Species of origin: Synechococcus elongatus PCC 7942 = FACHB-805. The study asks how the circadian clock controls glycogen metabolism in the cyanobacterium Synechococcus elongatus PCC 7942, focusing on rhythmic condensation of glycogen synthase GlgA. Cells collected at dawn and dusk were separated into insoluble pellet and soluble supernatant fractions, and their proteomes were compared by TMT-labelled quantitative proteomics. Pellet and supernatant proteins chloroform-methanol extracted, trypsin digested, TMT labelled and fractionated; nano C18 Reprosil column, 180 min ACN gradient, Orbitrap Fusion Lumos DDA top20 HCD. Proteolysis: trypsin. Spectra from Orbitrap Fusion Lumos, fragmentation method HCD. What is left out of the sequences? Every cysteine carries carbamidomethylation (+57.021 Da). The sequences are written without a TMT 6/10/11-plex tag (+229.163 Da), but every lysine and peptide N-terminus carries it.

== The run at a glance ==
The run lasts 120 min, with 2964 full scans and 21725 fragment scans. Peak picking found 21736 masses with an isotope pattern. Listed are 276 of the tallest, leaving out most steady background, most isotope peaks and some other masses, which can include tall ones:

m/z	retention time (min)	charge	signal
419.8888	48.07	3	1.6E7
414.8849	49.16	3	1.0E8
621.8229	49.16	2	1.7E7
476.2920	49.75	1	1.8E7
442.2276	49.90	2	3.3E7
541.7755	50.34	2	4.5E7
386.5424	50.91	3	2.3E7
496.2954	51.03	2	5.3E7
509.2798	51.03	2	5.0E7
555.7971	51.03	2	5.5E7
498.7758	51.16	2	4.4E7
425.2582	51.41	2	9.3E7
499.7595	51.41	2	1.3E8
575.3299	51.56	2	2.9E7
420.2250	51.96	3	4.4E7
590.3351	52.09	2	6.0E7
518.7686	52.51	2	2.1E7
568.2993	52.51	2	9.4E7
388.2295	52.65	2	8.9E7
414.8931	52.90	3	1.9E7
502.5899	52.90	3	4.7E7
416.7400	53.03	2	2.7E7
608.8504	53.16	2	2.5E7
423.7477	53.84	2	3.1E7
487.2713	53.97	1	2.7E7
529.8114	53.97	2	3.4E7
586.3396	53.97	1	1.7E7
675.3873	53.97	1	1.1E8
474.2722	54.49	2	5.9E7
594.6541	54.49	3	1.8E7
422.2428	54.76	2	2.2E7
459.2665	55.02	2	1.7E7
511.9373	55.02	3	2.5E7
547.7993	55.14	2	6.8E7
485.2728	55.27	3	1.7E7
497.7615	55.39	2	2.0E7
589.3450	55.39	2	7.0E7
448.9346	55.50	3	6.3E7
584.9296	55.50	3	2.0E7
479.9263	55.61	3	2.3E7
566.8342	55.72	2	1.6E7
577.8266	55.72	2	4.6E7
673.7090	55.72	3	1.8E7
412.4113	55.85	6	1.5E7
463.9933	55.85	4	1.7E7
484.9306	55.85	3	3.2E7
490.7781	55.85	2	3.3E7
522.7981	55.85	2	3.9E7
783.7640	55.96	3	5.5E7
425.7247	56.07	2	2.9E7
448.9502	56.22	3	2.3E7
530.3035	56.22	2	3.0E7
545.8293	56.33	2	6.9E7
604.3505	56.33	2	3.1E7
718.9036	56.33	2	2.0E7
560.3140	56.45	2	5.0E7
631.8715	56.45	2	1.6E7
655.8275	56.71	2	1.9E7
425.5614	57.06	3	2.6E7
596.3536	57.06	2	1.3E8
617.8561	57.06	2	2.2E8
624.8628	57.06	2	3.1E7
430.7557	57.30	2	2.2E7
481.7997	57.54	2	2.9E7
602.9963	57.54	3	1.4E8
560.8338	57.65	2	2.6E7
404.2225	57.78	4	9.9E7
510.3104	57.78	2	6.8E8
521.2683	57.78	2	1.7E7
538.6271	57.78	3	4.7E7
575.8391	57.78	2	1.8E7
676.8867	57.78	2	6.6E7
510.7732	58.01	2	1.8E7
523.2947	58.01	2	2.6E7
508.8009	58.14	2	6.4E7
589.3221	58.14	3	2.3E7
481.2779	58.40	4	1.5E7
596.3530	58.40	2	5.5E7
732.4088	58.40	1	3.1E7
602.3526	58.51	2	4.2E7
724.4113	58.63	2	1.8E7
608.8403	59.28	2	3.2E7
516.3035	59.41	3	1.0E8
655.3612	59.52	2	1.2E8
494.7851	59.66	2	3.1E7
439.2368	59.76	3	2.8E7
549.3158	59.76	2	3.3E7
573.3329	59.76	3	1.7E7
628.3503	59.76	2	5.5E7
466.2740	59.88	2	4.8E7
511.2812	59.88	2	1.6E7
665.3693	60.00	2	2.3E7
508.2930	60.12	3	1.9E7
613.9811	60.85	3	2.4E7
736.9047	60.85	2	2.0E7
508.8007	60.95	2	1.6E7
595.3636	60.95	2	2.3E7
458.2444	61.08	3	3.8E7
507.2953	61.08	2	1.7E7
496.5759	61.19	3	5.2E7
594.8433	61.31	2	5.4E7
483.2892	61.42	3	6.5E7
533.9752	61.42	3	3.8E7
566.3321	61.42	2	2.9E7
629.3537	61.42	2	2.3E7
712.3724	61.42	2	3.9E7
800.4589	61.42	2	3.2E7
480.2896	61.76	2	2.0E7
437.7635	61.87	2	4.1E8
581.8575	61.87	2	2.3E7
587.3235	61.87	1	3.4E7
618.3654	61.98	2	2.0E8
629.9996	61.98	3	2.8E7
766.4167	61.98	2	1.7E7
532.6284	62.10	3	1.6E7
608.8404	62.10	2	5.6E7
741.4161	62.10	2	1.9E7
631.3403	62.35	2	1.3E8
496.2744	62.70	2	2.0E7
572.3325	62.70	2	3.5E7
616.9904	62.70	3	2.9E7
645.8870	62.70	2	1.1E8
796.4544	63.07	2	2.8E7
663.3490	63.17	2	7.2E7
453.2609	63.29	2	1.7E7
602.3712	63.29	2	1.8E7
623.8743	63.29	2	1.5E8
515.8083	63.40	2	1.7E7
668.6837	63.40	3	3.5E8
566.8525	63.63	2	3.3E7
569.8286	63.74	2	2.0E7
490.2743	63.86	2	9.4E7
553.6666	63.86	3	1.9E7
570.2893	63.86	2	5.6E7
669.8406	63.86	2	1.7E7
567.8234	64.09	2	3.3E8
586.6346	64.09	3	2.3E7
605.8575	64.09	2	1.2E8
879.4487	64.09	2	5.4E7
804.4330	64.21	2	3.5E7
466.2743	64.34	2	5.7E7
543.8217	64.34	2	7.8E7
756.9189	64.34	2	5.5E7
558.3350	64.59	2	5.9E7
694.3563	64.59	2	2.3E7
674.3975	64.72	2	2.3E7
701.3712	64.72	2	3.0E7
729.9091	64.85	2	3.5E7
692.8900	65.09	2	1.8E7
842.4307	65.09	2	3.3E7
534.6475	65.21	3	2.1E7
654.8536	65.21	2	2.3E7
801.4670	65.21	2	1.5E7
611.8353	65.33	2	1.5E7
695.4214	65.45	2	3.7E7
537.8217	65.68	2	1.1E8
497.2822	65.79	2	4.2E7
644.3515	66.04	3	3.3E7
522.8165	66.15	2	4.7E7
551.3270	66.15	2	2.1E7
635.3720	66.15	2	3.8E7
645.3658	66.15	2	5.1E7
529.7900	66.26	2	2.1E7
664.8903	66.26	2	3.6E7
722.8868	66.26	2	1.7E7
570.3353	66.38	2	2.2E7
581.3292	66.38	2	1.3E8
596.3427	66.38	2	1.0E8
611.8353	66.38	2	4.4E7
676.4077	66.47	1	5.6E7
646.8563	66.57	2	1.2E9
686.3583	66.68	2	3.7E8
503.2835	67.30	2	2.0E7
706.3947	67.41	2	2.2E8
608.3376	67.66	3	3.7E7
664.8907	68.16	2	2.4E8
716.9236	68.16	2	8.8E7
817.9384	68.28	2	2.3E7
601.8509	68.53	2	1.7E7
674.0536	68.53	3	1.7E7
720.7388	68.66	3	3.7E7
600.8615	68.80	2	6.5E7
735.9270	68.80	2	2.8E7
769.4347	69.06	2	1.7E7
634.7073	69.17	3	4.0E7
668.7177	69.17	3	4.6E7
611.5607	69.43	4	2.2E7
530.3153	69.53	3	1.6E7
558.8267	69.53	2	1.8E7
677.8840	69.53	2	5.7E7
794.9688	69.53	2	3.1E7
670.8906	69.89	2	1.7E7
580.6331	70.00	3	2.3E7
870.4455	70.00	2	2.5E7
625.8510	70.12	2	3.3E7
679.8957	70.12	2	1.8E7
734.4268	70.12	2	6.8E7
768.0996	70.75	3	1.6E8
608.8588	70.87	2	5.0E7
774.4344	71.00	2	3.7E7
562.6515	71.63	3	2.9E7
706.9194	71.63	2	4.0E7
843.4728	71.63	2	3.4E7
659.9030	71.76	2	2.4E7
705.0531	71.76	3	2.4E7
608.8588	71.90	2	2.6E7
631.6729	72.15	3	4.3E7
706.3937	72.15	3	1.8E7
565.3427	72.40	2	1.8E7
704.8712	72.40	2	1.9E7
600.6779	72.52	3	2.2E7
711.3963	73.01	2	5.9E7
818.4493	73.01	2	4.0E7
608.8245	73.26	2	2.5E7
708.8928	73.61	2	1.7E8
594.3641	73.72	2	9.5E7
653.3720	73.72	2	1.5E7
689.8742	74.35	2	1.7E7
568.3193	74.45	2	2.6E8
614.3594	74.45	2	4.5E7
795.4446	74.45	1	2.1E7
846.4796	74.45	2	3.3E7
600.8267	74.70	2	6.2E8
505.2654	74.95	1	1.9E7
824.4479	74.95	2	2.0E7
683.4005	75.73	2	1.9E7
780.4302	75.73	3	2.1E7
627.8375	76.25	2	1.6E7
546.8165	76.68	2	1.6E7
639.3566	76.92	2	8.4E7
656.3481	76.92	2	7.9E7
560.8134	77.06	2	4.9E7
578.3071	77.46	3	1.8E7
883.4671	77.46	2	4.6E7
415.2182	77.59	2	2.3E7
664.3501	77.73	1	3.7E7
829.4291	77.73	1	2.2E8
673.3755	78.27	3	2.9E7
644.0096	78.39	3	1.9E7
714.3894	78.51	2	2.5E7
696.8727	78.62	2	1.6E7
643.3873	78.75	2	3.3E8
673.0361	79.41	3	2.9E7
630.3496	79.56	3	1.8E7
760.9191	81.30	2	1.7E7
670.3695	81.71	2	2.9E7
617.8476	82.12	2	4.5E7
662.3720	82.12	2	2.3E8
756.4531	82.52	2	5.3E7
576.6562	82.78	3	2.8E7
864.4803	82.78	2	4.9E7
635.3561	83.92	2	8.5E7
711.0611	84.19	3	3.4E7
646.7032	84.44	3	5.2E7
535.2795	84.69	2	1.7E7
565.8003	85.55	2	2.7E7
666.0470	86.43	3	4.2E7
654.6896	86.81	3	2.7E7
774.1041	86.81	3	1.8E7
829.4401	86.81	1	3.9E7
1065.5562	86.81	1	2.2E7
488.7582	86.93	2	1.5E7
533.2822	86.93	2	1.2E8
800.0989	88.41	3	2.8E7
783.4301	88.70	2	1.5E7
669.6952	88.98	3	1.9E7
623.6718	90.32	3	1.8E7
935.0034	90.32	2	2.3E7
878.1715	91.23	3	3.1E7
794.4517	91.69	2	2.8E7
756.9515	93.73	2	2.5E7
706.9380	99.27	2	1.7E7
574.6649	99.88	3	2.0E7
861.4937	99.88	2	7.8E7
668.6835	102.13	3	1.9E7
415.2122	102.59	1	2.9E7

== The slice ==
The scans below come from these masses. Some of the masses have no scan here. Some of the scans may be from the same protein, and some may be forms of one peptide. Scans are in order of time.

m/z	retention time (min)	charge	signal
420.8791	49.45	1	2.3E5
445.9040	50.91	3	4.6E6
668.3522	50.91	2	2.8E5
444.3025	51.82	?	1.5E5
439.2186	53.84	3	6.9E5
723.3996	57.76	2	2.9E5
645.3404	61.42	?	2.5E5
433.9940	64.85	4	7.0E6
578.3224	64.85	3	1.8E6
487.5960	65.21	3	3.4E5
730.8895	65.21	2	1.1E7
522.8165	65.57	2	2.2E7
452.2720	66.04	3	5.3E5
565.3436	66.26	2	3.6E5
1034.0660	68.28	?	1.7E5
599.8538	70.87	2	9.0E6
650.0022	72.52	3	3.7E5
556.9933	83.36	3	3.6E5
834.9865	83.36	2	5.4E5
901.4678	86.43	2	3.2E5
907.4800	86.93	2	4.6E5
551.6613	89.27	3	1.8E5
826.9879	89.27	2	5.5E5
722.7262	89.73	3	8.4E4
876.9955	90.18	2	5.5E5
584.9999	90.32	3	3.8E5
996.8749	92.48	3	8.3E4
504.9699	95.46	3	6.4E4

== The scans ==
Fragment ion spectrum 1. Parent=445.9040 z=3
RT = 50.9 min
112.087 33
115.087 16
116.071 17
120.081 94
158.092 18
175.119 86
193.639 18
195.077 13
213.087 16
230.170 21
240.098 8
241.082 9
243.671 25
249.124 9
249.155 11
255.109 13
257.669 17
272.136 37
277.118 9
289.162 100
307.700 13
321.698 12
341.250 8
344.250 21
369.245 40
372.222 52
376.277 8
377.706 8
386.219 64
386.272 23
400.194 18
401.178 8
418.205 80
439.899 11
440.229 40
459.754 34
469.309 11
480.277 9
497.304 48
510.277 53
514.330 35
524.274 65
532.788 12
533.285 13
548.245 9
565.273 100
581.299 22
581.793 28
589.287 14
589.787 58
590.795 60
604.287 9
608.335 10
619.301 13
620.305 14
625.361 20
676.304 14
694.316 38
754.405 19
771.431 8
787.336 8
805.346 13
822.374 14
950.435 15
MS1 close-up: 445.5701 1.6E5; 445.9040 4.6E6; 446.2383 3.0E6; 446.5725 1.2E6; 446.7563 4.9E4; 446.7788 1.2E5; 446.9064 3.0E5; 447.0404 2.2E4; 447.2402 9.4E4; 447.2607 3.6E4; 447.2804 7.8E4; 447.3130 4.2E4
Likeliest peptide: RQQEFENR, 0.99
Peak identities: imm. R-NH3 (112.087) | imm. F (120.081) | y1-NH3 (158.092) | y1 (175.119) | b1^2 (193.639) | whole tag (230.170) | int. EF-CO (249.124) | b2-NH3^2 (249.155) | b2^2 (257.669) | y2-NH3 (272.136) | int. EF (277.118) | y2 (289.162) | b3^2 (321.698) | b4-NH3^2 (377.706) | b4^2 (386.219) | b1 (386.272) | y3-H2O (400.194) | y3-NH3 (401.178) | y3 (418.205) | precursor-H2O^3 (439.899) | precursor-NH3^3 (440.229) | b5^2 (459.754) | b2-NH3 (497.304) | b2 (514.330) | b6^2 (524.274) | y4-NH3 (548.245) | y4 (565.273) | b7^2 (581.299) | b7^2 M+1 (581.793) | b3-NH3 (625.361) | y5-H2O (676.304) | y5 (694.316) | b4-NH3 (754.405) | b4 (771.431) | y6-NH3 (805.346) | y6 (822.374) | y7 (950.435)

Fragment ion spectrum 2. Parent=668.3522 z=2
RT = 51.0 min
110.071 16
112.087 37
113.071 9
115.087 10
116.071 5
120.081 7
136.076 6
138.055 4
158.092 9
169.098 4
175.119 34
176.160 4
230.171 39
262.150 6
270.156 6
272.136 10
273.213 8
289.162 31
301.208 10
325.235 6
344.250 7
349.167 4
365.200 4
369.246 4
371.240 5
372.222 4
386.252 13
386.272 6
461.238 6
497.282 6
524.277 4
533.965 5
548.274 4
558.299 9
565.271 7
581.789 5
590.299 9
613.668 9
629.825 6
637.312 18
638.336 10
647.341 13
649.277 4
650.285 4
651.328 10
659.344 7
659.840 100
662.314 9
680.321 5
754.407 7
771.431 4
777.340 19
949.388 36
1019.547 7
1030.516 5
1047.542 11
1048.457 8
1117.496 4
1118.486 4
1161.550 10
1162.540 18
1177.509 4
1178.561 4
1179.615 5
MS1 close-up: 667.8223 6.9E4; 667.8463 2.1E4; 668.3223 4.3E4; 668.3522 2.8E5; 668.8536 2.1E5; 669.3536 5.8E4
The same neutral mass as scan 1, at another charge and at about the same time. Recurring here: that scan's b1, b4, b6^2, y1, y2 and y4.
Likeliest peptide: RQQEFENR, 0.99
Peak identities: imm. R-NH3 (112.087) | imm. F (120.081) | y1-NH3 (158.092) | y1 (175.119) | whole tag (230.171) | y2-NH3 (272.136) | y2 (289.162) | b1 (386.272) | b6^2 (524.277) | y4 (565.271) | precursor-H2O^2 (659.344) | precursor-NH3^2 (659.840) | b4-NH3 (754.407) | b4 (771.431) | a6 (1019.547) | b6-NH3 (1030.516) | b6 (1047.542)

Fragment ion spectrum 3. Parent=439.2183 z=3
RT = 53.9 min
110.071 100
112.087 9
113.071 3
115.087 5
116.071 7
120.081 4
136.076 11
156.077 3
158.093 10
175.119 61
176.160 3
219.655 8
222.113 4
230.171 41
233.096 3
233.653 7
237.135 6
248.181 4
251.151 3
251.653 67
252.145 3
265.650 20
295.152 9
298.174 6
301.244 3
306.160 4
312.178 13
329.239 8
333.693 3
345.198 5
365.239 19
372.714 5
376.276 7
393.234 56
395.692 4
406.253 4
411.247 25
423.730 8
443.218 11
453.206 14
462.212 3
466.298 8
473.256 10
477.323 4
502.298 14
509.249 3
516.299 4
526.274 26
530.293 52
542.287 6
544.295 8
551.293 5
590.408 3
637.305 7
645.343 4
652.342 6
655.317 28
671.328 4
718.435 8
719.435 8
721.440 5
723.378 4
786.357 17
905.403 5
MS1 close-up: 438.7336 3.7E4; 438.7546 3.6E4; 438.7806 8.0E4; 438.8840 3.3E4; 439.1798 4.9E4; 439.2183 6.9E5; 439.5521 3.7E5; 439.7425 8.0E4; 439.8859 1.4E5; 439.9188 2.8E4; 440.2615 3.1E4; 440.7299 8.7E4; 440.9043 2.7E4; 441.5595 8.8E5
Likeliest peptide: YHMEDVHR, 0.99
Peak identities: imm. H (110.071) | imm. R-NH3 (112.087) | imm. Y (136.076) | y1-NH3 (158.093) | y1 (175.119) | whole tag (230.171) | int. VH (237.135) | b2^2 (265.650) | y2-NH3 (295.152) | y2 (312.178) | a1 (365.239) | b1 (393.234) | b4^2 (395.692) | y3 (411.247) | b5^2 (453.206) | y7^2 (462.212) | a2 (502.298) | y4-NH3 (509.249) | y4 (526.274) | b2 (530.293) | y5-H2O (637.305) | y5 (655.317) | y6 (786.357) | b5 (905.403)

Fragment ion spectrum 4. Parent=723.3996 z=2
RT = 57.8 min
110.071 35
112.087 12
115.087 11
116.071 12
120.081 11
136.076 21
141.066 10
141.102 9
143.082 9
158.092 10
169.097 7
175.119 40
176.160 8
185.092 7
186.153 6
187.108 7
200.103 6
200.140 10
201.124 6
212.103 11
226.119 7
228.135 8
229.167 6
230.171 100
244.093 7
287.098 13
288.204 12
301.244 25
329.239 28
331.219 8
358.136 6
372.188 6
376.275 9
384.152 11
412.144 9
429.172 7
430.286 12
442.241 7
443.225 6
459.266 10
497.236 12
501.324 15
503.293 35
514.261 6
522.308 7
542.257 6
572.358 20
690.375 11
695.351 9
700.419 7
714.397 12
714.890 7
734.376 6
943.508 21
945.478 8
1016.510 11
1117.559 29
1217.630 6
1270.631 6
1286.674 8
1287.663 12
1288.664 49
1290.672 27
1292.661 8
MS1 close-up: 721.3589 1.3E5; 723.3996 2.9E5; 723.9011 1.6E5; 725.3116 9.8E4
Likeliest peptide: VTAAQQDLQSR, 0.99
Peak identities: imm. R-NH3 (112.087) | y1-NH3 (158.092) | y1 (175.119) | whole tag (230.171) | a1 (301.244) | b1 (329.239) | int. TAAQ (372.188) | b2 (430.286) | b3 (501.324) | y4 (503.293) | b4 (572.358) | b5 (700.419) | precursor-H2O^2 (714.397) | precursor-NH3^2 (714.890) | b7 (943.508) | y8 (945.478) | y9 (1016.510) | y10 (1117.559)

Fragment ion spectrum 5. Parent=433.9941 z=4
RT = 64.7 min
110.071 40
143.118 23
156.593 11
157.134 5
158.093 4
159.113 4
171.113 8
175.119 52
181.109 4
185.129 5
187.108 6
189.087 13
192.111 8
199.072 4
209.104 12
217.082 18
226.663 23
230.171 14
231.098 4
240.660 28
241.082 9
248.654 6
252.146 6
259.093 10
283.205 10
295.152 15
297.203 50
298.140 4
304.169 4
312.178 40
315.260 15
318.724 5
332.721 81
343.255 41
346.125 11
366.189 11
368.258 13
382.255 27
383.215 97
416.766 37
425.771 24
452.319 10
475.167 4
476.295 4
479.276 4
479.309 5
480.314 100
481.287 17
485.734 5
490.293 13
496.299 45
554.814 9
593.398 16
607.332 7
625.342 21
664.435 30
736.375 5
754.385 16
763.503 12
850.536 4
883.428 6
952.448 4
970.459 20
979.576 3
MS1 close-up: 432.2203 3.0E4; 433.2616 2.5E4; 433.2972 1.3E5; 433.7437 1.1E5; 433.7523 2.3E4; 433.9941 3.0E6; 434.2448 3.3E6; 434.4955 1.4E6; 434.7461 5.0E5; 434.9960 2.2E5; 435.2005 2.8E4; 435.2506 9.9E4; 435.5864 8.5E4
Likeliest peptide: IHLAVSEEELAHR, 0.99
Peak identities: imm. H (110.071) | int. AV-CO (143.118) | y2^2 (156.593) | int. LA-CO (157.134) | y1-NH3 (158.093) | int. VS-CO (159.113) | int. AV (171.113) | y1 (175.119) | int. AH-CO (181.109) | int. LA (185.129) | int. VS (187.108) | int. SE-CO (189.087) | y3^2 (192.111) | int. SE-H2O (199.072) | int. AH (209.104) | int. SE (217.082) | whole tag (230.171) | int. EE-CO (231.098) | b2^2 (240.660) | int. EE-H2O (241.082) | y4^2 (248.654) | int. EE (259.093) | b3^2 (297.203) | y5-H2O^2 (304.169) | y2 (312.178) | a1 (315.260) | b4^2 (332.721) | b1 (343.255) | int. SEE (346.125) | y3-NH3 (366.189) | b5^2 (382.255) | y3 (383.215) | b6-H2O^2 (416.766) | b6^2 (425.771) | a2 (452.319) | int. SEEE (475.167) | y4-NH3 (479.276) | b2 (480.314) | b7-H2O^2 (481.287) | y8^2 (485.734) | b7^2 (490.293) | y4 (496.299) | b8^2 (554.814) | b3 (593.398) | y5-H2O (607.332) | y5 (625.342) | b4 (664.435) | y6-H2O (736.375) | y6 (754.385) | b5 (763.503) | b6 (850.536) | y7 (883.428) | y8-H2O (952.448) | y8 (970.459) | b7 (979.576)

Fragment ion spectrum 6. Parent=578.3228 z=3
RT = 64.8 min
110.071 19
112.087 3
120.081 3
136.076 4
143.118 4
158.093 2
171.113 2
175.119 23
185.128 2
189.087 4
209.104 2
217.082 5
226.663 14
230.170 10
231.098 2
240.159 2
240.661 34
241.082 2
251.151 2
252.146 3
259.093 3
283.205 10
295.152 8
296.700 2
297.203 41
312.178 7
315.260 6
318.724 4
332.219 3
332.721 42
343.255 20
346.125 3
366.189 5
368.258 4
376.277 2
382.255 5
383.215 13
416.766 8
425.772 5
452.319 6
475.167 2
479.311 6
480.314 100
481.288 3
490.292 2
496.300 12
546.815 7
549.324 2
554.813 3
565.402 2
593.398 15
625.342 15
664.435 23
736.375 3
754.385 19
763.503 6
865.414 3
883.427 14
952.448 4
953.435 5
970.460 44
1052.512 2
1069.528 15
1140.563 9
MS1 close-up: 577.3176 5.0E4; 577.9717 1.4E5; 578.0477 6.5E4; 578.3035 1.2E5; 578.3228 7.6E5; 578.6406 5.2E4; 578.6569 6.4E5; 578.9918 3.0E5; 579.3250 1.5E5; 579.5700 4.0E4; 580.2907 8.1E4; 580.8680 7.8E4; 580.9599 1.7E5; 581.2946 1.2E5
Same neutral mass as scan 5, in a different charge state and at about the same time. Shared peaks include that scan's y1, y2, y3, y4, y5, y6, y7 and y8.
Likeliest peptide: IHLAVSEEELAHR, 0.99
Peak identities: imm. H (110.071) | imm. R-NH3 (112.087) | int. AV-CO (143.118) | y1-NH3 (158.093) | int. AV (171.113) | y1 (175.119) | int. LA (185.128) | int. SE-CO (189.087) | int. AH (209.104) | int. SE (217.082) | whole tag (230.170) | int. EE-CO (231.098) | b2^2 (240.661) | int. EE-H2O (241.082) | int. HL (251.151) | int. EE (259.093) | y2-NH3 (295.152) | b3^2 (297.203) | y2 (312.178) | a1 (315.260) | b4^2 (332.721) | b1 (343.255) | int. SEE (346.125) | y3-NH3 (366.189) | b5^2 (382.255) | y3 (383.215) | b6-H2O^2 (416.766) | b6^2 (425.772) | a2 (452.319) | int. SEEE (475.167) | b2 (480.314) | b7-H2O^2 (481.288) | b7^2 (490.292) | y4 (496.300) | b8^2 (554.813) | a3 (565.402) | b3 (593.398) | y5 (625.342) | b4 (664.435) | y6-H2O (736.375) | y6 (754.385) | b5 (763.503) | y7-H2O (865.414) | y7 (883.427) | y8-H2O (952.448) | y8-NH3 (953.435) | y8 (970.460) | y9 (1069.528) | y10 (1140.563)

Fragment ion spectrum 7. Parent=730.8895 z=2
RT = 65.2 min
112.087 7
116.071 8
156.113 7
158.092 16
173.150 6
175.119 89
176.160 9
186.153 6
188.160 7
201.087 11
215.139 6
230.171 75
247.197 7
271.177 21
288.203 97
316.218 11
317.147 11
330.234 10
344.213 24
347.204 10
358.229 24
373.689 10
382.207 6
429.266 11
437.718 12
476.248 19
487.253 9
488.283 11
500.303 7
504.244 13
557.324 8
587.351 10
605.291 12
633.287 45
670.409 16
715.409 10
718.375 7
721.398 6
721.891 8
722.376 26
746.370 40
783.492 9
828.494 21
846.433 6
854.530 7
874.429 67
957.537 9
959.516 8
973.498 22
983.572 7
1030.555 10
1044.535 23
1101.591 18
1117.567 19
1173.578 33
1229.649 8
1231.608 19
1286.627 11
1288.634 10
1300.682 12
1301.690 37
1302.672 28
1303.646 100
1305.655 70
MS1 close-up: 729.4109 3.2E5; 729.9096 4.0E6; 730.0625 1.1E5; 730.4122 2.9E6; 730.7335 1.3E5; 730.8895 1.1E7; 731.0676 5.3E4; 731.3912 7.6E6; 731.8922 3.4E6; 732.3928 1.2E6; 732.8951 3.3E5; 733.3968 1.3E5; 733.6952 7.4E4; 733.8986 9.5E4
Likeliest peptide: NCELQVAEIR, 0.99
Peak identities: imm. R-NH3 (112.087) | y1-NH3 (158.092) | y1 (175.119) | int. AE (201.087) | whole tag (230.171) | y2-NH3 (271.177) | y2 (288.203) | a1 (316.218) | b1 (344.213) | a2 (476.248) | y4 (488.283) | b2 (504.244) | y5 (587.351) | a3 (605.291) | b3 (633.287) | y6 (715.409) | a4 (718.375) | precursor-H2O^2 (721.891) | precursor-NH3^2 (722.376) | b4 (746.370) | y7 (828.494) | a5 (846.433) | b5 (874.429) | y8 (957.537) | b6 (973.498) | b7 (1044.535) | y9 (1117.567) | b8 (1173.578)
Apparently also in the isolation window: QAAGIIAEEATR (2+, m/z 729.91): y3 (347.204) | b2 (429.266) | b3 (500.303) | b4 (557.324) | b5 (670.409) | b6 (783.492) | b7 (854.530) | y9 (959.516) | b8 (983.572) | y10 (1030.555) | y11 (1101.591)

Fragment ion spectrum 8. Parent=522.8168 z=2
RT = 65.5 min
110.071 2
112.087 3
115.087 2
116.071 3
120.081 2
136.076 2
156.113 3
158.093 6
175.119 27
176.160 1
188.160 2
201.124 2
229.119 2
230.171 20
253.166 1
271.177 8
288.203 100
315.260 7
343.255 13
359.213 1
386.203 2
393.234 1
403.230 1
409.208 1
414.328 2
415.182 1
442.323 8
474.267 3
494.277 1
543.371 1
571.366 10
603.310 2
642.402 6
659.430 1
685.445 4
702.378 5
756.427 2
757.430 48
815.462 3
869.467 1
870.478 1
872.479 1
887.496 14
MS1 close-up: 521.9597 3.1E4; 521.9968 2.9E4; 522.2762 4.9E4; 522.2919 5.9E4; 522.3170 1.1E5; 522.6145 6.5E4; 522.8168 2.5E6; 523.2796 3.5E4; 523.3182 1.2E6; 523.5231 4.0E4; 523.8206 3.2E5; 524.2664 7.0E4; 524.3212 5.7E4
Likeliest peptide: LVEADLR, 0.99
Peak identities: imm. R-NH3 (112.087) | y1-NH3 (158.093) | y1 (175.119) | int. VE-CO (201.124) | int. VE (229.119) | whole tag (230.171) | y2-NH3 (271.177) | y2 (288.203) | a1 (315.260) | b1 (343.255) | y3-NH3 (386.203) | y3 (403.230) | a2 (414.328) | int. VEAD (415.182) | b2 (442.323) | y4 (474.267) | a3 (543.371) | b3 (571.366) | y5 (603.310) | b4 (642.402) | y6 (702.378) | b5 (757.430)

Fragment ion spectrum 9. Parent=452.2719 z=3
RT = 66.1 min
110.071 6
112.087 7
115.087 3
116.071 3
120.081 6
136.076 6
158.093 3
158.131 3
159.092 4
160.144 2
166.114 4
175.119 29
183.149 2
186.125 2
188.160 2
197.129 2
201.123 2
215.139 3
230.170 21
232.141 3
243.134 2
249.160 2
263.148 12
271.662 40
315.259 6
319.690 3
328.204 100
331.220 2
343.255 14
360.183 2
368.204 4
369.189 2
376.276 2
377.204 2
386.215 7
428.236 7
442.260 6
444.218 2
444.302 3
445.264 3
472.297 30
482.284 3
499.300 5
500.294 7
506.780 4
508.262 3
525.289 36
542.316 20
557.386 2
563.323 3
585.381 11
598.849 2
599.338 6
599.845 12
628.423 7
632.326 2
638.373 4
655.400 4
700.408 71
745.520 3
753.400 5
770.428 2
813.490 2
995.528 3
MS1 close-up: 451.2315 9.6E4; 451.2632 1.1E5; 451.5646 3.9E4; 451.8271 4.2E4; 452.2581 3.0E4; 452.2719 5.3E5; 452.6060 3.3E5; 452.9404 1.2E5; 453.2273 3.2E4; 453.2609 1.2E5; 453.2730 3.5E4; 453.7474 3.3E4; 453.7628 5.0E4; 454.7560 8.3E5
Likeliest peptide: IEIDIPNRR, 0.99
Peak identities: imm. R-NH3 (112.087) | y1-NH3 (158.093) | y2^2 (166.114) | y1 (175.119) | int. EI-CO (215.139) | whole tag (230.170) | int. EI (243.134) | y4-NH3^2 (263.148) | y4^2 (271.662) | a1 (315.259) | y5-NH3^2 (319.690) | y5^2 (328.204) | y2 (331.220) | b1 (343.255) | int. PNR (368.204) | y6-NH3^2 (377.204) | y3-NH3 (428.236) | y7^2 (442.260) | a2 (444.302) | y3 (445.264) | b2 (472.297) | y8^2 (506.780) | y4-NH3 (525.289) | y4 (542.316) | a3 (557.386) | b3 (585.381) | y5-NH3 (638.373) | y5 (655.400) | b4 (700.408) | y6-NH3 (753.400) | y6 (770.428) | b5 (813.490) | y8-NH3 (995.528)

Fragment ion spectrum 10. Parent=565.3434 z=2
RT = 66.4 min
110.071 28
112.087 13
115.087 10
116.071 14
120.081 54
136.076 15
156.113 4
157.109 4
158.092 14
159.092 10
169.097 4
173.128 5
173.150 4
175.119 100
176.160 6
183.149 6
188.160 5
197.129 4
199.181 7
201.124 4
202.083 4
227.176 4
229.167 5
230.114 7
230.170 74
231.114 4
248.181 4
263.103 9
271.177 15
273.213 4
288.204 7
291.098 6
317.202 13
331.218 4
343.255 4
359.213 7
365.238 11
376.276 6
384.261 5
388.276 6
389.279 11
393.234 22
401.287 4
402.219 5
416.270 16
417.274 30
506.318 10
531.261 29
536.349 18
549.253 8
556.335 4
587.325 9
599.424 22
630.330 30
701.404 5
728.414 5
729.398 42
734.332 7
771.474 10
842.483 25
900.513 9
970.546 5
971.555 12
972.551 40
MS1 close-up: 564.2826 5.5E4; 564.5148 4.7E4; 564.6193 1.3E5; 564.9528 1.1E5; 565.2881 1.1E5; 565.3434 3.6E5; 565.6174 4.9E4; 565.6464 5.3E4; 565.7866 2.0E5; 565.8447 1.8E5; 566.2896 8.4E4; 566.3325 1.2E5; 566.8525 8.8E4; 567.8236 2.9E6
Likeliest peptide: EGDVVLIR, 0.99
Peak identities: imm. R-NH3 (112.087) | y1-H2O (157.109) | y1-NH3 (158.092) | y1 (175.119) | whole tag (230.170) | y2-NH3 (271.177) | y2 (288.204) | a1 (331.218) | b1 (359.213) | y3-NH3 (384.261) | y3 (401.287) | b3 (531.261) | precursor-H2O^2 (556.335) | y5 (599.424) | b4 (630.330) | a5 (701.404) | b5 (729.398) | y7 (771.474) | b6 (842.483)

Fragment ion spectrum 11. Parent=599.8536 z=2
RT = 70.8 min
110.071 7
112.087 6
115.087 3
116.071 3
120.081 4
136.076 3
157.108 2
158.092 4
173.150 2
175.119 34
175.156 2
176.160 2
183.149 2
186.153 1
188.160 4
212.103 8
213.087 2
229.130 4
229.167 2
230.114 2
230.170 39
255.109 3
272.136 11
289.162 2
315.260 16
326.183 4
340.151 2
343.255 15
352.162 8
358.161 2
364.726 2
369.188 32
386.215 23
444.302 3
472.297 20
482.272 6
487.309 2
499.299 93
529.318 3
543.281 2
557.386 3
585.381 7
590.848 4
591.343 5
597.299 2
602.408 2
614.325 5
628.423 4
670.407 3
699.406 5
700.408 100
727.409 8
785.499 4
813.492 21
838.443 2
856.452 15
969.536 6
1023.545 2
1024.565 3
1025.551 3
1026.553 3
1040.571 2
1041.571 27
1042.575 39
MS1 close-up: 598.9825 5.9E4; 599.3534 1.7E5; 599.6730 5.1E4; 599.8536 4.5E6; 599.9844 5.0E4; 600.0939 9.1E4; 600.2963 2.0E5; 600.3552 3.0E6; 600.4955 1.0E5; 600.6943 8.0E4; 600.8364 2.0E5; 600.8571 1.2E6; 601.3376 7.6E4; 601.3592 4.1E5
Relative to scan 9, the neutral mass is about 156.10 Da lighter. Recurring here: that scan's b1, b2, b3, b4, b5 and y1. Shifted by that mass: that scan's y3 to 289.162 (y2 here), y4 to 386.215 (y3 here), y5 to 499.299 (y4 here), y6 to 614.325 (y5 here).
Likeliest peptide: IEIDIPNR, 0.99
Peak identities: imm. R-NH3 (112.087) | y1-H2O (157.108) | y1-NH3 (158.092) | y1 (175.119) | int. PN (212.103) | whole tag (230.170) | y2-NH3 (272.136) | y2 (289.162) | a1 (315.260) | int. EID-H2O (340.151) | b1 (343.255) | int. EID (358.161) | y3-NH3 (369.188) | y3 (386.215) | a2 (444.302) | b2 (472.297) | y4-NH3 (482.272) | y4 (499.299) | a3 (557.386) | b3 (585.381) | precursor-H2O^2 (590.848) | precursor-NH3^2 (591.343) | y5-NH3 (597.299) | y5 (614.325) | b4 (700.408) | y6 (727.409) | a5 (785.499) | b5 (813.492) | y7-H2O (838.443) | y7 (856.452)

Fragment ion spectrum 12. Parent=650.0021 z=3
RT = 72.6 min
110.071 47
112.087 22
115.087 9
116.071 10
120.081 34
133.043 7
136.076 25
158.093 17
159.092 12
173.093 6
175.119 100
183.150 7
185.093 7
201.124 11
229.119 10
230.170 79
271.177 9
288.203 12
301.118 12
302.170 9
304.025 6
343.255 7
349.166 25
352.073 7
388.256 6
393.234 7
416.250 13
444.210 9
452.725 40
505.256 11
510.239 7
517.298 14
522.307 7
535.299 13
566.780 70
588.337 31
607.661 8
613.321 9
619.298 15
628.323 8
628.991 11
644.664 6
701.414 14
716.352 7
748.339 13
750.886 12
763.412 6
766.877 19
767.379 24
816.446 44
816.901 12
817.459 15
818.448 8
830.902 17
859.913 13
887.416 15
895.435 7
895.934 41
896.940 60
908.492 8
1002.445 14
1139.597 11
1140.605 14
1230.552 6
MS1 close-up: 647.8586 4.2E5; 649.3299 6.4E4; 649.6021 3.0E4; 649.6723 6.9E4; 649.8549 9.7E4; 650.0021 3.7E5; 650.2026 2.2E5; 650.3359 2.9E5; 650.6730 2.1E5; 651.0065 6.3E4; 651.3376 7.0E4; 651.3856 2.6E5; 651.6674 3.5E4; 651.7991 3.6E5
Likeliest peptide: WTALDLDRENGCIR, 0.99
Peak identities: imm. R-NH3 (112.087) | imm. C(cam) (133.043) | y1-NH3 (158.093) | imm. W (159.092) | int. TA (173.093) | y1 (175.119) | int. LD-CO (201.124) | int. LD (229.119) | whole tag (230.170) | y2-NH3 (271.177) | y2 (288.203) | int. ENG (301.118) | a1 (388.256) | b1 (416.250) | y7-NH3^2 (444.210) | y7^2 (452.725) | y4 (505.256) | y8^2 (510.239) | b2 (517.298) | y9^2 (566.780) | b3 (588.337) | y5 (619.298) | b4 (701.414) | y12^2 (716.352) | y6 (748.339) | b11^2 (750.886) | y13^2 (766.877) | y13^2 M+1 (767.379) | b5 (816.446) | b5 M+1 (817.459) | b5 M+2 (818.448) | b12^2 (830.902) | y8-NH3 (1002.445) | y10-NH3 (1230.552)

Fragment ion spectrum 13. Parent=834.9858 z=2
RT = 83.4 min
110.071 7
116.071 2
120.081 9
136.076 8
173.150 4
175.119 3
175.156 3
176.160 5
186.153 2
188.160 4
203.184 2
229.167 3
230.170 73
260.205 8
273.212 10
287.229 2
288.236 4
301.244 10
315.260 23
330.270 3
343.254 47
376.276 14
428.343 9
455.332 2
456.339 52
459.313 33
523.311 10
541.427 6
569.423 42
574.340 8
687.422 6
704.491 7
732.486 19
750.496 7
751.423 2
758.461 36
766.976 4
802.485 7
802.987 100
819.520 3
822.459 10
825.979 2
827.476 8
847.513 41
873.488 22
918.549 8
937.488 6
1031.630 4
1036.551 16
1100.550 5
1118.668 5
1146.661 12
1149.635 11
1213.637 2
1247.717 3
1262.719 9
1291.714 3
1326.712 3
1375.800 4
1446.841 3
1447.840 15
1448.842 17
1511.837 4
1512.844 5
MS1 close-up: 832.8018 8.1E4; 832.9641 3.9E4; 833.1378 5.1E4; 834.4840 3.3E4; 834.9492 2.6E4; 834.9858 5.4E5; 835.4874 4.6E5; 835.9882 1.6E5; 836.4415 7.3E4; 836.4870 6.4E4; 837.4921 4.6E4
Likeliest peptide: LLLYN(+0.98)ALDM(+15.99)K, 0.99
Peak identities: imm. Y (136.076) | whole tag (230.170) | a1 (315.260) | b1 (343.254) | y1 (376.276) | a2 (428.343) | b2 (456.339) | y2-CH4SO (459.313) | y2 (523.311) | a3 (541.427) | b3 (569.423) | y3-CH4SO (574.340) | y4-CH4SO (687.422) | a4 (704.491) | b4 (732.486) | y4 (751.423) | y5-CH4SO (758.461) | precursor-CH4SO^2 (802.987) | a5 (819.520) | y5 (822.459) | precursor-H2O^2 (825.979) | b5 (847.513) | y6-CH4SO (873.488) | b6 (918.549) | y6 (937.488) | b7 (1031.630) | y7-CH4SO (1036.551) | y7 (1100.550) | a8 (1118.668) | b8 (1146.661) | y8-CH4SO (1149.635) | y8 (1213.637) | y9-CH4SO (1262.719) | y9 (1326.712)

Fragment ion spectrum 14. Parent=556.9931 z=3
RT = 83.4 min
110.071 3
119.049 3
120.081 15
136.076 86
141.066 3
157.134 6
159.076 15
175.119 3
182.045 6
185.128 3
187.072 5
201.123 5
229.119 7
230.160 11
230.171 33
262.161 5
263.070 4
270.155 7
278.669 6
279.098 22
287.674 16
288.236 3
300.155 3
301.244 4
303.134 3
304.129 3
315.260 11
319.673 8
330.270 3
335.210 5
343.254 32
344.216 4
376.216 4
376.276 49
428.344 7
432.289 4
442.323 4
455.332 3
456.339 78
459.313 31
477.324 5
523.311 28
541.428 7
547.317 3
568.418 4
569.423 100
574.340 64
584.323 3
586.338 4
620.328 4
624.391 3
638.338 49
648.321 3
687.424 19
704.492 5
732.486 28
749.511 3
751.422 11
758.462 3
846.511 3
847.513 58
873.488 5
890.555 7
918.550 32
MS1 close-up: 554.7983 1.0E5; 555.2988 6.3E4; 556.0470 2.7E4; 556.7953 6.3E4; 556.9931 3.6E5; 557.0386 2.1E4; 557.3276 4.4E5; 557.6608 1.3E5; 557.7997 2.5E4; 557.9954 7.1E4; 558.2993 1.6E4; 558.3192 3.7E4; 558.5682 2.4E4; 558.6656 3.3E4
The same neutral mass as scan 13, in a different charge state and at about the same time. Shared peaks include scan 13's b2, b3, b4, b5, b6, y1, y2 and y4.
Likeliest peptide: LLLYN(+0.98)ALDM(+15.99)K, 0.99
Peak identities: imm. Y (136.076) | int. AL-CO (157.134) | int. N(+0.98)A-CO (159.076) | int. AL (185.128) | int. N(+0.98)A (187.072) | int. LD-CO (201.123) | int. LD (229.119) | y2-CH4SO^2 (230.160) | whole tag (230.171) | y2^2 (262.161) | int. DM(+15.99) (263.070) | int. YN(+0.98) (279.098) | y3-CH4SO^2 (287.674) | int. N(+0.98)AL (300.155) | a1 (315.260) | y3^2 (319.673) | b1 (343.254) | y4-CH4SO^2 (344.216) | y4^2 (376.216) | y1 (376.276) | a2 (428.344) | b2 (456.339) | y2-CH4SO (459.313) | y2 (523.311) | a3 (541.428) | b3 (569.423) | y3-CH4SO (574.340) | y3-H2O (620.328) | y3 (638.338) | y4-CH4SO (687.424) | a4 (704.492) | b4 (732.486) | y4 (751.422) | y5-CH4SO (758.462) | b5 (847.513) | y6-CH4SO (873.488) | a6 (890.555) | b6 (918.550)

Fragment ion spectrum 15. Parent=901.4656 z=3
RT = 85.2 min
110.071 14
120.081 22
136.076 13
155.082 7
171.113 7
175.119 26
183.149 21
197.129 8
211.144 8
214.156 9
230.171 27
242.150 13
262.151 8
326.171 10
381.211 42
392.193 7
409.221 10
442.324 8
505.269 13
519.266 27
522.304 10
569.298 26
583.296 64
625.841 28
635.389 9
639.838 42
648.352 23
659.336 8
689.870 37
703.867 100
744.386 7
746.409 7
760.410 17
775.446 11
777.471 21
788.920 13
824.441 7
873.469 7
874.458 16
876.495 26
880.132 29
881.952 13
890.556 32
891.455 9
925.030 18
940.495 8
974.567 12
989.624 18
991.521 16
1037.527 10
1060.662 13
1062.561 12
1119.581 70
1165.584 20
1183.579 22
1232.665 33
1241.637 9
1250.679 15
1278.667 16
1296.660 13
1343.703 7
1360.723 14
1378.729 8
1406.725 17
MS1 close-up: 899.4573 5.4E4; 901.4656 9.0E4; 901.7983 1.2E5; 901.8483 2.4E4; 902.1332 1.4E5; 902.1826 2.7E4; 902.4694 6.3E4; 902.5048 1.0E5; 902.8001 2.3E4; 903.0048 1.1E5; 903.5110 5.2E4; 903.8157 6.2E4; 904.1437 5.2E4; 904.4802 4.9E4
Likeliest peptide: YRPDFEQLQIGADTGM(+15.99)LLFSR, 0.99
Peak identities: imm. F (120.081) | imm. Y (136.076) | int. IG (171.113) | y1 (175.119) | int. QL-CO (214.156) | whole tag (230.171) | int. QL (242.150) | y2 (262.151) | b4^2 (381.211) | y3-NH3 (392.193) | y3 (409.221) | b6^2 (519.266) | y4 (522.304) | b7^2 (583.296) | y5 (635.389) | b8^2 (639.838) | b9^2 (703.867) | b4-NH3 (744.386) | b10^2 (760.410) | y7-CH4SO (775.446) | b11^2 (788.920) | b12^2 (824.441) | y8-CH4SO (876.495) | precursor-CH4SO^3 (880.132) | b13^2 (881.952) | b5-NH3 (891.455) | y8 (940.495) | y9-CH4SO (991.521) | b6 (1037.527) | y10-CH4SO (1062.561) | y11-CH4SO (1119.581) | b7 (1165.584) | y11 (1183.579) | y12-CH4SO (1232.665) | a8 (1250.679) | b8 (1278.667) | y12 (1296.660) | y13-CH4SO (1360.723) | a9 (1378.729) | b9 (1406.725)

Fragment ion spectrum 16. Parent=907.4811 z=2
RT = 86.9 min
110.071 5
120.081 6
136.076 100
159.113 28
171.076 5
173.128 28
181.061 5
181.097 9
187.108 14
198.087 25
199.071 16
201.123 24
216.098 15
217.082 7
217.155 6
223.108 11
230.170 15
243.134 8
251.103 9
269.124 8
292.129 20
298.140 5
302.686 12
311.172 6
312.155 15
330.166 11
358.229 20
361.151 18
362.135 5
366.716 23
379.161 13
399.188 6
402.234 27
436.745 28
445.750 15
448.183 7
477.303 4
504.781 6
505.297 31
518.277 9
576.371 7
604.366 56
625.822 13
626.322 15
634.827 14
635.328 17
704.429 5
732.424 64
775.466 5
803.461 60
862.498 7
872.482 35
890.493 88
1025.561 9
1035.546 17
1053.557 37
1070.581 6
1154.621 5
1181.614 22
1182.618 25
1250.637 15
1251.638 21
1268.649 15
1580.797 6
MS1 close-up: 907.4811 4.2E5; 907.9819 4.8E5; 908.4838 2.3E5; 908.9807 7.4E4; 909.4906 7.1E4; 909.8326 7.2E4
Likeliest peptide: QFVQASYQSLESVV, 0.99
Peak identities: imm. F (120.081) | imm. Y (136.076) | int. SV-CO (159.113) | int. SL-CO (173.128) | int. SV (187.108) | int. QS-H2O (198.087) | int. ES-H2O (199.071) | int. SL (201.123) | int. QS (216.098) | int. ES (217.082) | y2 (217.155) | int. SY-CO (223.108) | whole tag (230.170) | int. LE (243.134) | int. SY (251.103) | int. YQ (292.129) | int. SLE-H2O (312.155) | int. SLE (330.166) | b1 (358.229) | int. SYQ-H2O (361.151) | int. SYQ (379.161) | a2 (477.303) | b2 (505.297) | a3 (576.371) | b3 (604.366) | a4 (704.429) | b4 (732.424) | a5 (775.466) | b5 (803.461) | a6 (862.498) | b6-H2O (872.482) | b6 (890.493) | a7 (1025.561) | b7-H2O (1035.546) | b7 (1053.557) | b8 (1181.614) | b8 M+1 (1182.618) | b9-H2O (1250.637) | b9-H2O M+1 (1251.638) | b9 (1268.649)

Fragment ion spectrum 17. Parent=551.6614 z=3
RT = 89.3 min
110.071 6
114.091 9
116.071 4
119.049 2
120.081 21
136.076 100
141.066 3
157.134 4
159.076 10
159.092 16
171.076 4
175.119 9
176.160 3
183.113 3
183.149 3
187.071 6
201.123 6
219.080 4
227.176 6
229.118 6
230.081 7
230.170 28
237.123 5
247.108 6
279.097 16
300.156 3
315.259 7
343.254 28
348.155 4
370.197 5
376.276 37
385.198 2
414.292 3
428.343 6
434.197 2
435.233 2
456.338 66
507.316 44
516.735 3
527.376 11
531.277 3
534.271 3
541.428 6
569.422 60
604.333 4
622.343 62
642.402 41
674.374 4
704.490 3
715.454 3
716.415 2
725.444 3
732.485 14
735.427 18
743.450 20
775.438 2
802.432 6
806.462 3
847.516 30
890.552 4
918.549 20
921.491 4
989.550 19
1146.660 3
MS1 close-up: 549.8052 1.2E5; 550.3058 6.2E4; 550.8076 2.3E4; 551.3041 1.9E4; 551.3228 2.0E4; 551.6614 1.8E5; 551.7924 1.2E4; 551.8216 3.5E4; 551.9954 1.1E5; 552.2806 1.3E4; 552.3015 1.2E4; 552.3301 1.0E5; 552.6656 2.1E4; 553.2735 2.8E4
Against scan 13, this peptide measures about 15.99 Da lighter. The peaks in common include scan 13's b1, b2, b3, b4, b5, b6, b8 and y1. Moved by the same mass: scan 13's y2 to 507.316, y4 to 735.427, y5 to 806.462, y6 to 921.491.
Likeliest peptide: LLLYN(+0.98)ALDMK, 0.99
Peak identities: imm. Y (136.076) | int. N(+0.98)A-CO (159.076) | int. N(+0.98)A (187.071) | int. LD-CO (201.123) | int. LL (227.176) | int. LD (229.118) | whole tag (230.170) | int. YN(+0.98) (279.097) | int. N(+0.98)AL (300.156) | a1 (315.259) | b1 (343.254) | y1 (376.276) | a2 (428.343) | b2 (456.338) | y2 (507.316) | y7-NH3^2 (534.271) | a3 (541.428) | b3 (569.422) | y3-H2O (604.333) | y3 (622.343) | a4 (704.490) | b4 (732.485) | y4 (735.427) | y5 (806.462) | b5 (847.516) | a6 (890.552) | b6 (918.549) | y6 (921.491) | b8 (1146.660)

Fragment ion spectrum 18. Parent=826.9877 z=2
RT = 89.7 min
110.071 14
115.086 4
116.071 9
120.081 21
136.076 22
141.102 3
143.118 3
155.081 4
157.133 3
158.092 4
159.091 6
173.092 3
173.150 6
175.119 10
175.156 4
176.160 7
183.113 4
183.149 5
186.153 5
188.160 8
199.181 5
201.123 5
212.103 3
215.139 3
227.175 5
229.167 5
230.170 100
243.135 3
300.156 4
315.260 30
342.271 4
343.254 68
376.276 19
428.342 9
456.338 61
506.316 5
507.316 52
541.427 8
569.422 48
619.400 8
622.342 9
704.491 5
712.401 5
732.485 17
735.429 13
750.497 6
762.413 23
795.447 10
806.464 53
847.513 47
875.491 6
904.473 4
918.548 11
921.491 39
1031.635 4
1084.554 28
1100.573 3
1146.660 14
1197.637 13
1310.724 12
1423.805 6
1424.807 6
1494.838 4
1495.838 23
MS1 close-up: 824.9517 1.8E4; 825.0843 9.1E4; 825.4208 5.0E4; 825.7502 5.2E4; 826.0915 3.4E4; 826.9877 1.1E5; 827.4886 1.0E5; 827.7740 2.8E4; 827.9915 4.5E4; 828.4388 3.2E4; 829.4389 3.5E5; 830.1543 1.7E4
The same neutral mass as scan 17, at another charge and at about the same time. The peaks in common include that scan's b6, b8, y1, y2, y3, y4, y5 and y6.
Likeliest peptide: LLLYN(+0.98)ALDMK, 0.99
Peak identities: imm. Y (136.076) | int. LL-CO (199.181) | int. LL (227.175) | whole tag (230.170) | int. N(+0.98)AL (300.156) | a1 (315.260) | b1 (343.254) | y1 (376.276) | a2 (428.342) | b2 (456.338) | y2 (507.316) | a3 (541.427) | b3 (569.422) | y3 (622.342) | a4 (704.491) | b4 (732.485) | y4 (735.429) | y5 (806.464) | b5 (847.513) | y6-NH3 (904.473) | b6 (918.548) | y6 (921.491) | b7 (1031.635) | y7 (1084.554) | b8 (1146.660) | y8 (1197.637) | y9 (1310.724)

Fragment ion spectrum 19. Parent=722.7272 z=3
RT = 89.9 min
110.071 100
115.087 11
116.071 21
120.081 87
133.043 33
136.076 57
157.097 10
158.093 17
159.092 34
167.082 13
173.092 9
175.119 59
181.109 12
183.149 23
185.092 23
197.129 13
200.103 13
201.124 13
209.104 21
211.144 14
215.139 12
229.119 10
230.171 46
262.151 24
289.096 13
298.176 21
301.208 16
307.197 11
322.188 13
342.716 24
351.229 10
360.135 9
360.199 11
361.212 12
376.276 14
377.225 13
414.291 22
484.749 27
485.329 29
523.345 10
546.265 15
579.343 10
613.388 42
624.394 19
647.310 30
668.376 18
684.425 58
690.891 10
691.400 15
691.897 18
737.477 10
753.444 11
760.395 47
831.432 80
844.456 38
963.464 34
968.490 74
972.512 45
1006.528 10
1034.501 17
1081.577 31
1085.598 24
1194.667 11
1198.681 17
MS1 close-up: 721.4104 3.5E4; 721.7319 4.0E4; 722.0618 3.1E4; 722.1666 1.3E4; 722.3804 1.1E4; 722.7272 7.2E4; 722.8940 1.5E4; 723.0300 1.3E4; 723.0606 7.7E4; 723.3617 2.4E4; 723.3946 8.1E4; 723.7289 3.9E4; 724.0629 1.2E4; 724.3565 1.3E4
Likeliest peptide: AIAQACQLIHALTGEANR, 0.99
Peak identities: imm. H (110.071) | imm. C(cam) (133.043) | y1-NH3 (158.093) | y1 (175.119) | int. HA-CO (181.109) | int. LT-H2O (197.129) | int. AQ (200.103) | int. HA (209.104) | int. LT (215.139) | whole tag (230.171) | int. CQ (289.096) | b1 (301.208) | int. IHA (322.188) | int. QAC (360.135) | y3 (360.199) | b2 (414.291) | y9^2 (484.749) | b3 (485.329) | y5 (546.265) | b4 (613.388) | y6 (647.310) | b10^2 (668.376) | b5 (684.425) | y7 (760.395) | y8 (831.432) | b6 (844.456) | y9 (968.490) | b7 (972.512) | y10 (1081.577) | b8 (1085.598) | y11 (1194.667) | b9 (1198.681)

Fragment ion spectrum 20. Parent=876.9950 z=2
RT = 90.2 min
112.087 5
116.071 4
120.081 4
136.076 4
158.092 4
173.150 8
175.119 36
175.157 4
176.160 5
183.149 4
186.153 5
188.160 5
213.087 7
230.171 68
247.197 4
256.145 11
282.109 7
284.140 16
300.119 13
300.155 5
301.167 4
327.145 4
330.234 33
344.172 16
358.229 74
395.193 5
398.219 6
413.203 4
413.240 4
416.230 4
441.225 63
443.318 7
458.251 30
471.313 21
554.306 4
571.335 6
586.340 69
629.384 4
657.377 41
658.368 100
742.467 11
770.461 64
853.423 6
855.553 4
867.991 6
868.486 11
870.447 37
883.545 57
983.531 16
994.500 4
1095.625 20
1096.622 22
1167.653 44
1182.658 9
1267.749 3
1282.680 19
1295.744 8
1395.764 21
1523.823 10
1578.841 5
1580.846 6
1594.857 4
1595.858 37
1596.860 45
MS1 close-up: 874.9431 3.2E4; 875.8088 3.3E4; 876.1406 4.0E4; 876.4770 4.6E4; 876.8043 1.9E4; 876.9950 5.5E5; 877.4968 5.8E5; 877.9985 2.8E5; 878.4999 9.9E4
Likeliest peptide: QLDALLPDSLPWR, 0.99
Peak identities: imm. R-NH3 (112.087) | y1-NH3 (158.092) | y1 (175.119) | int. PD (213.087) | whole tag (230.171) | int. PW-CO (256.145) | int. PDS-H2O (282.109) | int. PW (284.140) | int. PDS (300.119) | int. LDA (300.155) | a1 (330.234) | y2-NH3 (344.172) | b1 (358.229) | int. LPDS (413.203) | int. LDAL (413.240) | y3-NH3 (441.225) | a2 (443.318) | y3 (458.251) | b2 (471.313) | y4-NH3 (554.306) | y4 (571.335) | b3 (586.340) | a4 (629.384) | b4 (657.377) | y5 (658.368) | a5 (742.467) | b5 (770.461) | y7-NH3 (853.423) | a6 (855.553) | precursor-H2O^2 (867.991) | precursor-NH3^2 (868.486) | y7 (870.447) | b6 (883.545) | y8 (983.531) | b8 (1095.625) | y9 (1096.622) | y10 (1167.653) | b9 (1182.658) | a10 (1267.749) | y11 (1282.680) | b10 (1295.744) | y12 (1395.764)

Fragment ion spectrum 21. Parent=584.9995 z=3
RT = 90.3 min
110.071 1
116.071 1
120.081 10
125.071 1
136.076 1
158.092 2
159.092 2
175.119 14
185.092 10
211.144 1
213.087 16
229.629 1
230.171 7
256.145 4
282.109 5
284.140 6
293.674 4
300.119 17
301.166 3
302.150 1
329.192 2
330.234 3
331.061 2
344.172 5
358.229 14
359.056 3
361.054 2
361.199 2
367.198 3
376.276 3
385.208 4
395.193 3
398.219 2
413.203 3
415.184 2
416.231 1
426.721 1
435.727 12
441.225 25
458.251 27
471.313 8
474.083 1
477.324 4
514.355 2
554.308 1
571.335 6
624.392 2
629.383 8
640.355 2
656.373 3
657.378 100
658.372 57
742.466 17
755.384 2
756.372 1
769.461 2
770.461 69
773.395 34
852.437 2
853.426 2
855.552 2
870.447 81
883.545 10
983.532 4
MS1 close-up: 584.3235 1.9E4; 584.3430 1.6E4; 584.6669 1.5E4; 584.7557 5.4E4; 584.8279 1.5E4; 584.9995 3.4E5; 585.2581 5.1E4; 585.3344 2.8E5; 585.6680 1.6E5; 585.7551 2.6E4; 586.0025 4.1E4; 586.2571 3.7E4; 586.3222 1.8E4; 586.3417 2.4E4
The same neutral mass as scan 20, in a different charge state and at about the same time. The peaks in common include scan 20's b5, b6, y1, y3, y4, y5, y7 and y8.
Likeliest peptide: QLDALLPDSLPWR, 0.99
Peak identities: y1-NH3 (158.092) | imm. W (159.092) | y1 (175.119) | int. PD-CO (185.092) | int. LP (211.144) | int. PD (213.087) | y3^2 (229.629) | whole tag (230.171) | int. PW-CO (256.145) | int. PDS-H2O (282.109) | int. PW (284.140) | int. PDS (300.119) | a1 (330.234) | y2-NH3 (344.172) | b1 (358.229) | y2 (361.199) | int. LPDS (413.203) | y7-H2O^2 (426.721) | y7^2 (435.727) | y3-NH3 (441.225) | y3 (458.251) | b2 (471.313) | y4-NH3 (554.308) | y4 (571.335) | a4 (629.383) | b4-NH3 (640.355) | b4 (657.378) | y5 (658.372) | a5 (742.466) | y6-H2O (755.384) | y6-NH3 (756.372) | b5 (770.461) | y6 (773.395) | y7-H2O (852.437) | y7-NH3 (853.426) | a6 (855.552) | y7 (870.447) | b6 (883.545) | y8 (983.532)

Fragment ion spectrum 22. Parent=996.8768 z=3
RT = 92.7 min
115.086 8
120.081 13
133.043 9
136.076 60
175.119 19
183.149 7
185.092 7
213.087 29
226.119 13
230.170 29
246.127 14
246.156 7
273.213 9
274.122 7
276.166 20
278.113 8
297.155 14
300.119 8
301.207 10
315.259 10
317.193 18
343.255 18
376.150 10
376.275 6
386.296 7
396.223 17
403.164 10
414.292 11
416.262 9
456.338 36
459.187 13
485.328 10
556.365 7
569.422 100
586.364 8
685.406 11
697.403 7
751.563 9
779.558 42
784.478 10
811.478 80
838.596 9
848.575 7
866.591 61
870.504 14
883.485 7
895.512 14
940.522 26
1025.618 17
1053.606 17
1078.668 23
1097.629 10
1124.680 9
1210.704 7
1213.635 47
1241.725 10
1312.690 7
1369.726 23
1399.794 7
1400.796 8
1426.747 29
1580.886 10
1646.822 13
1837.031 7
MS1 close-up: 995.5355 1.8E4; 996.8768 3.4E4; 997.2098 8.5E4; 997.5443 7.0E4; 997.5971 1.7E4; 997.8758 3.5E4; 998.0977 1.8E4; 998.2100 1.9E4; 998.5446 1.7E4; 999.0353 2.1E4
Likeliest peptide: ILLPLSPDYTGYGGVCLEPQAVVAAR, 0.99
Peak identities: imm. C(cam) (133.043) | imm. Y (136.076) | y1 (175.119) | int. SP (185.092) | int. PD (213.087) | int. PQ (226.119) | whole tag (230.170) | int. CL-CO (246.127) | y2 (246.156) | int. CL (274.122) | int. GYG (278.113) | int. PQA (297.155) | int. SPD (300.119) | a1 (315.259) | y3 (317.193) | b1 (343.255) | int. PDY (376.150) | int. PQAV (396.223) | int. CLE (403.164) | y4 (416.262) | b2 (456.338) | b3 (569.422) | y6 (586.364) | y7-NH3 (697.403) | a5 (751.563) | b5 (779.558) | y8 (811.478) | a6 (838.596) | b6-H2O (848.575) | b6 (866.591) | y9 (940.522) | y10 (1053.606) | b8 (1078.668) | y11 (1213.635) | b9 (1241.725) | y13 (1369.726) | b11 (1399.794) | b11 M+1 (1400.796) | y14 (1426.747) | y16 (1646.822)

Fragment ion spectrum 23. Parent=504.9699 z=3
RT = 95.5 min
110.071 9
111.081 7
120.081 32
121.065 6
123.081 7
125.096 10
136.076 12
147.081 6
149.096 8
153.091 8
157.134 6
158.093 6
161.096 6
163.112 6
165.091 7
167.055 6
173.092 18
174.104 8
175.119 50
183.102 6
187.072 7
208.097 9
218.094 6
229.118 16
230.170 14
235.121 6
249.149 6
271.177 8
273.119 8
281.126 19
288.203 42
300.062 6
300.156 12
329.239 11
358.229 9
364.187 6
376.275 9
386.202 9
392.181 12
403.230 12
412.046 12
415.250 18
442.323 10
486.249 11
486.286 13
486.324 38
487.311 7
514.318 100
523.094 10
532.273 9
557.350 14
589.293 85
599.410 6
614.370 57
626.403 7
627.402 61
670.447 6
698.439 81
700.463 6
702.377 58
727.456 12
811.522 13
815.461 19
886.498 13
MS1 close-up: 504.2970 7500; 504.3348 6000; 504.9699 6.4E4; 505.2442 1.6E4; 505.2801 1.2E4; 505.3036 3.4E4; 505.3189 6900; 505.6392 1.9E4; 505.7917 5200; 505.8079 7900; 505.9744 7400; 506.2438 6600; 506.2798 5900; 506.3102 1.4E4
Likeliest peptide: AGGVIAILGELDR, 0.99
Peak identities: y1-NH3 (158.093) | y1 (175.119) | int. GE (187.072) | int. LD (229.118) | whole tag (230.170) | y2-NH3 (273.119) | int. LGE (300.156) | b2 (358.229) | y3-NH3 (386.202) | y3 (403.230) | b3 (415.250) | a4 (486.324) | b4 (514.318) | y4 (532.273) | y5 (589.293) | a5 (599.410) | b5 (627.402) | a6 (670.447) | b6 (698.439) | y6 (702.377) | b7 (811.522) | y7 (815.461) | y8 (886.498)

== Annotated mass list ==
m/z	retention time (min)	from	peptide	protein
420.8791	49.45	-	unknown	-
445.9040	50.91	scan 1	RQQEFENR	Uncharacterized protein (Q31P50)
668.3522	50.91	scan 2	RQQEFENR	Uncharacterized protein (Q31P50)
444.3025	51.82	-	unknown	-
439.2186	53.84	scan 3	YHMEDVHR	ilvD
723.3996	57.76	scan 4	VTAAQQDLQSR	Uncharacterized protein (Q31P50)
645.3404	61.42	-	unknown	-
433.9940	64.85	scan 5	IHLAVSEEELAHR	ilvD
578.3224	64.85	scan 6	IHLAVSEEELAHR	ilvD
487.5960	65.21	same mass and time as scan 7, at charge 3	NCELQVAEIR	Uncharacterized protein (Q31P50)
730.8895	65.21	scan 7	NCELQVAEIR	Uncharacterized protein (Q31P50)
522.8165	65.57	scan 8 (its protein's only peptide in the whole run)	LVEADLR	Uncharacterized protein (Q31RX0) (rests on one peptide)
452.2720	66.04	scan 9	IEIDIPNRR	ilvD
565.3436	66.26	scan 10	EGDVVLIR	ilvD
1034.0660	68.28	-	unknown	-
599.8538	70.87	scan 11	IEIDIPNR	ilvD
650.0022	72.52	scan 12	WTALDLDRENGCIR	ilvD
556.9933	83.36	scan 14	LLLYN(+0.98)ALDM(+15.99)K	Rhodanese-like (Q31RX9)
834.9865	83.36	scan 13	LLLYN(+0.98)ALDM(+15.99)K	Rhodanese-like (Q31RX9)
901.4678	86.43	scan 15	YRPDFEQLQIGADTGM(+15.99)LLFSR	Aminotransferase (Q31KY1)
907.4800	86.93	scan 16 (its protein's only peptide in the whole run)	QFVQASYQSLESVV	dxr (rests on one peptide)
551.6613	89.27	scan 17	LLLYN(+0.98)ALDMK	Rhodanese-like (Q31RX9)
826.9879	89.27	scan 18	LLLYN(+0.98)ALDMK	Rhodanese-like (Q31RX9)
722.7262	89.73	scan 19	AIAQACQLIHALTGEANR	Uncharacterized protein (Q31P50)
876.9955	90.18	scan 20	QLDALLPDSLPWR	Aminotransferase (Q31KY1)
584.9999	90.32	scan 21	QLDALLPDSLPWR	Aminotransferase (Q31KY1)
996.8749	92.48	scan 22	ILLPLSPDYTGYGGVCLEPQAVVAAR	Aminotransferase (Q31KY1)
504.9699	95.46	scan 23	AGGVIAILGELDR	ilvD

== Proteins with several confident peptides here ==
- Scans 1, 2, 4, 7 and 19: 4 peptides of Uncharacterized protein (Synpcc7942_1139, Q31P50). These scans cover residues 114-121, 219-229, 295-312 and 489-498 of its 556 residues.
- Scans 3, 5, 6, 9, 10, 11, 12 and 23: 7 peptides of Dihydroxy-acid dehydratase (ilvD, Q31QL1). These scans cover residues 321-341, 398-411, 473-480 and 548-569 of its 619 residues.
- Scans 15, 20, 21 and 22: 3 peptides of Aminotransferase (Synpcc7942_2258, Q31KY1). These scans cover residues 135-160, 173-193 and 326-338 of its 427 residues.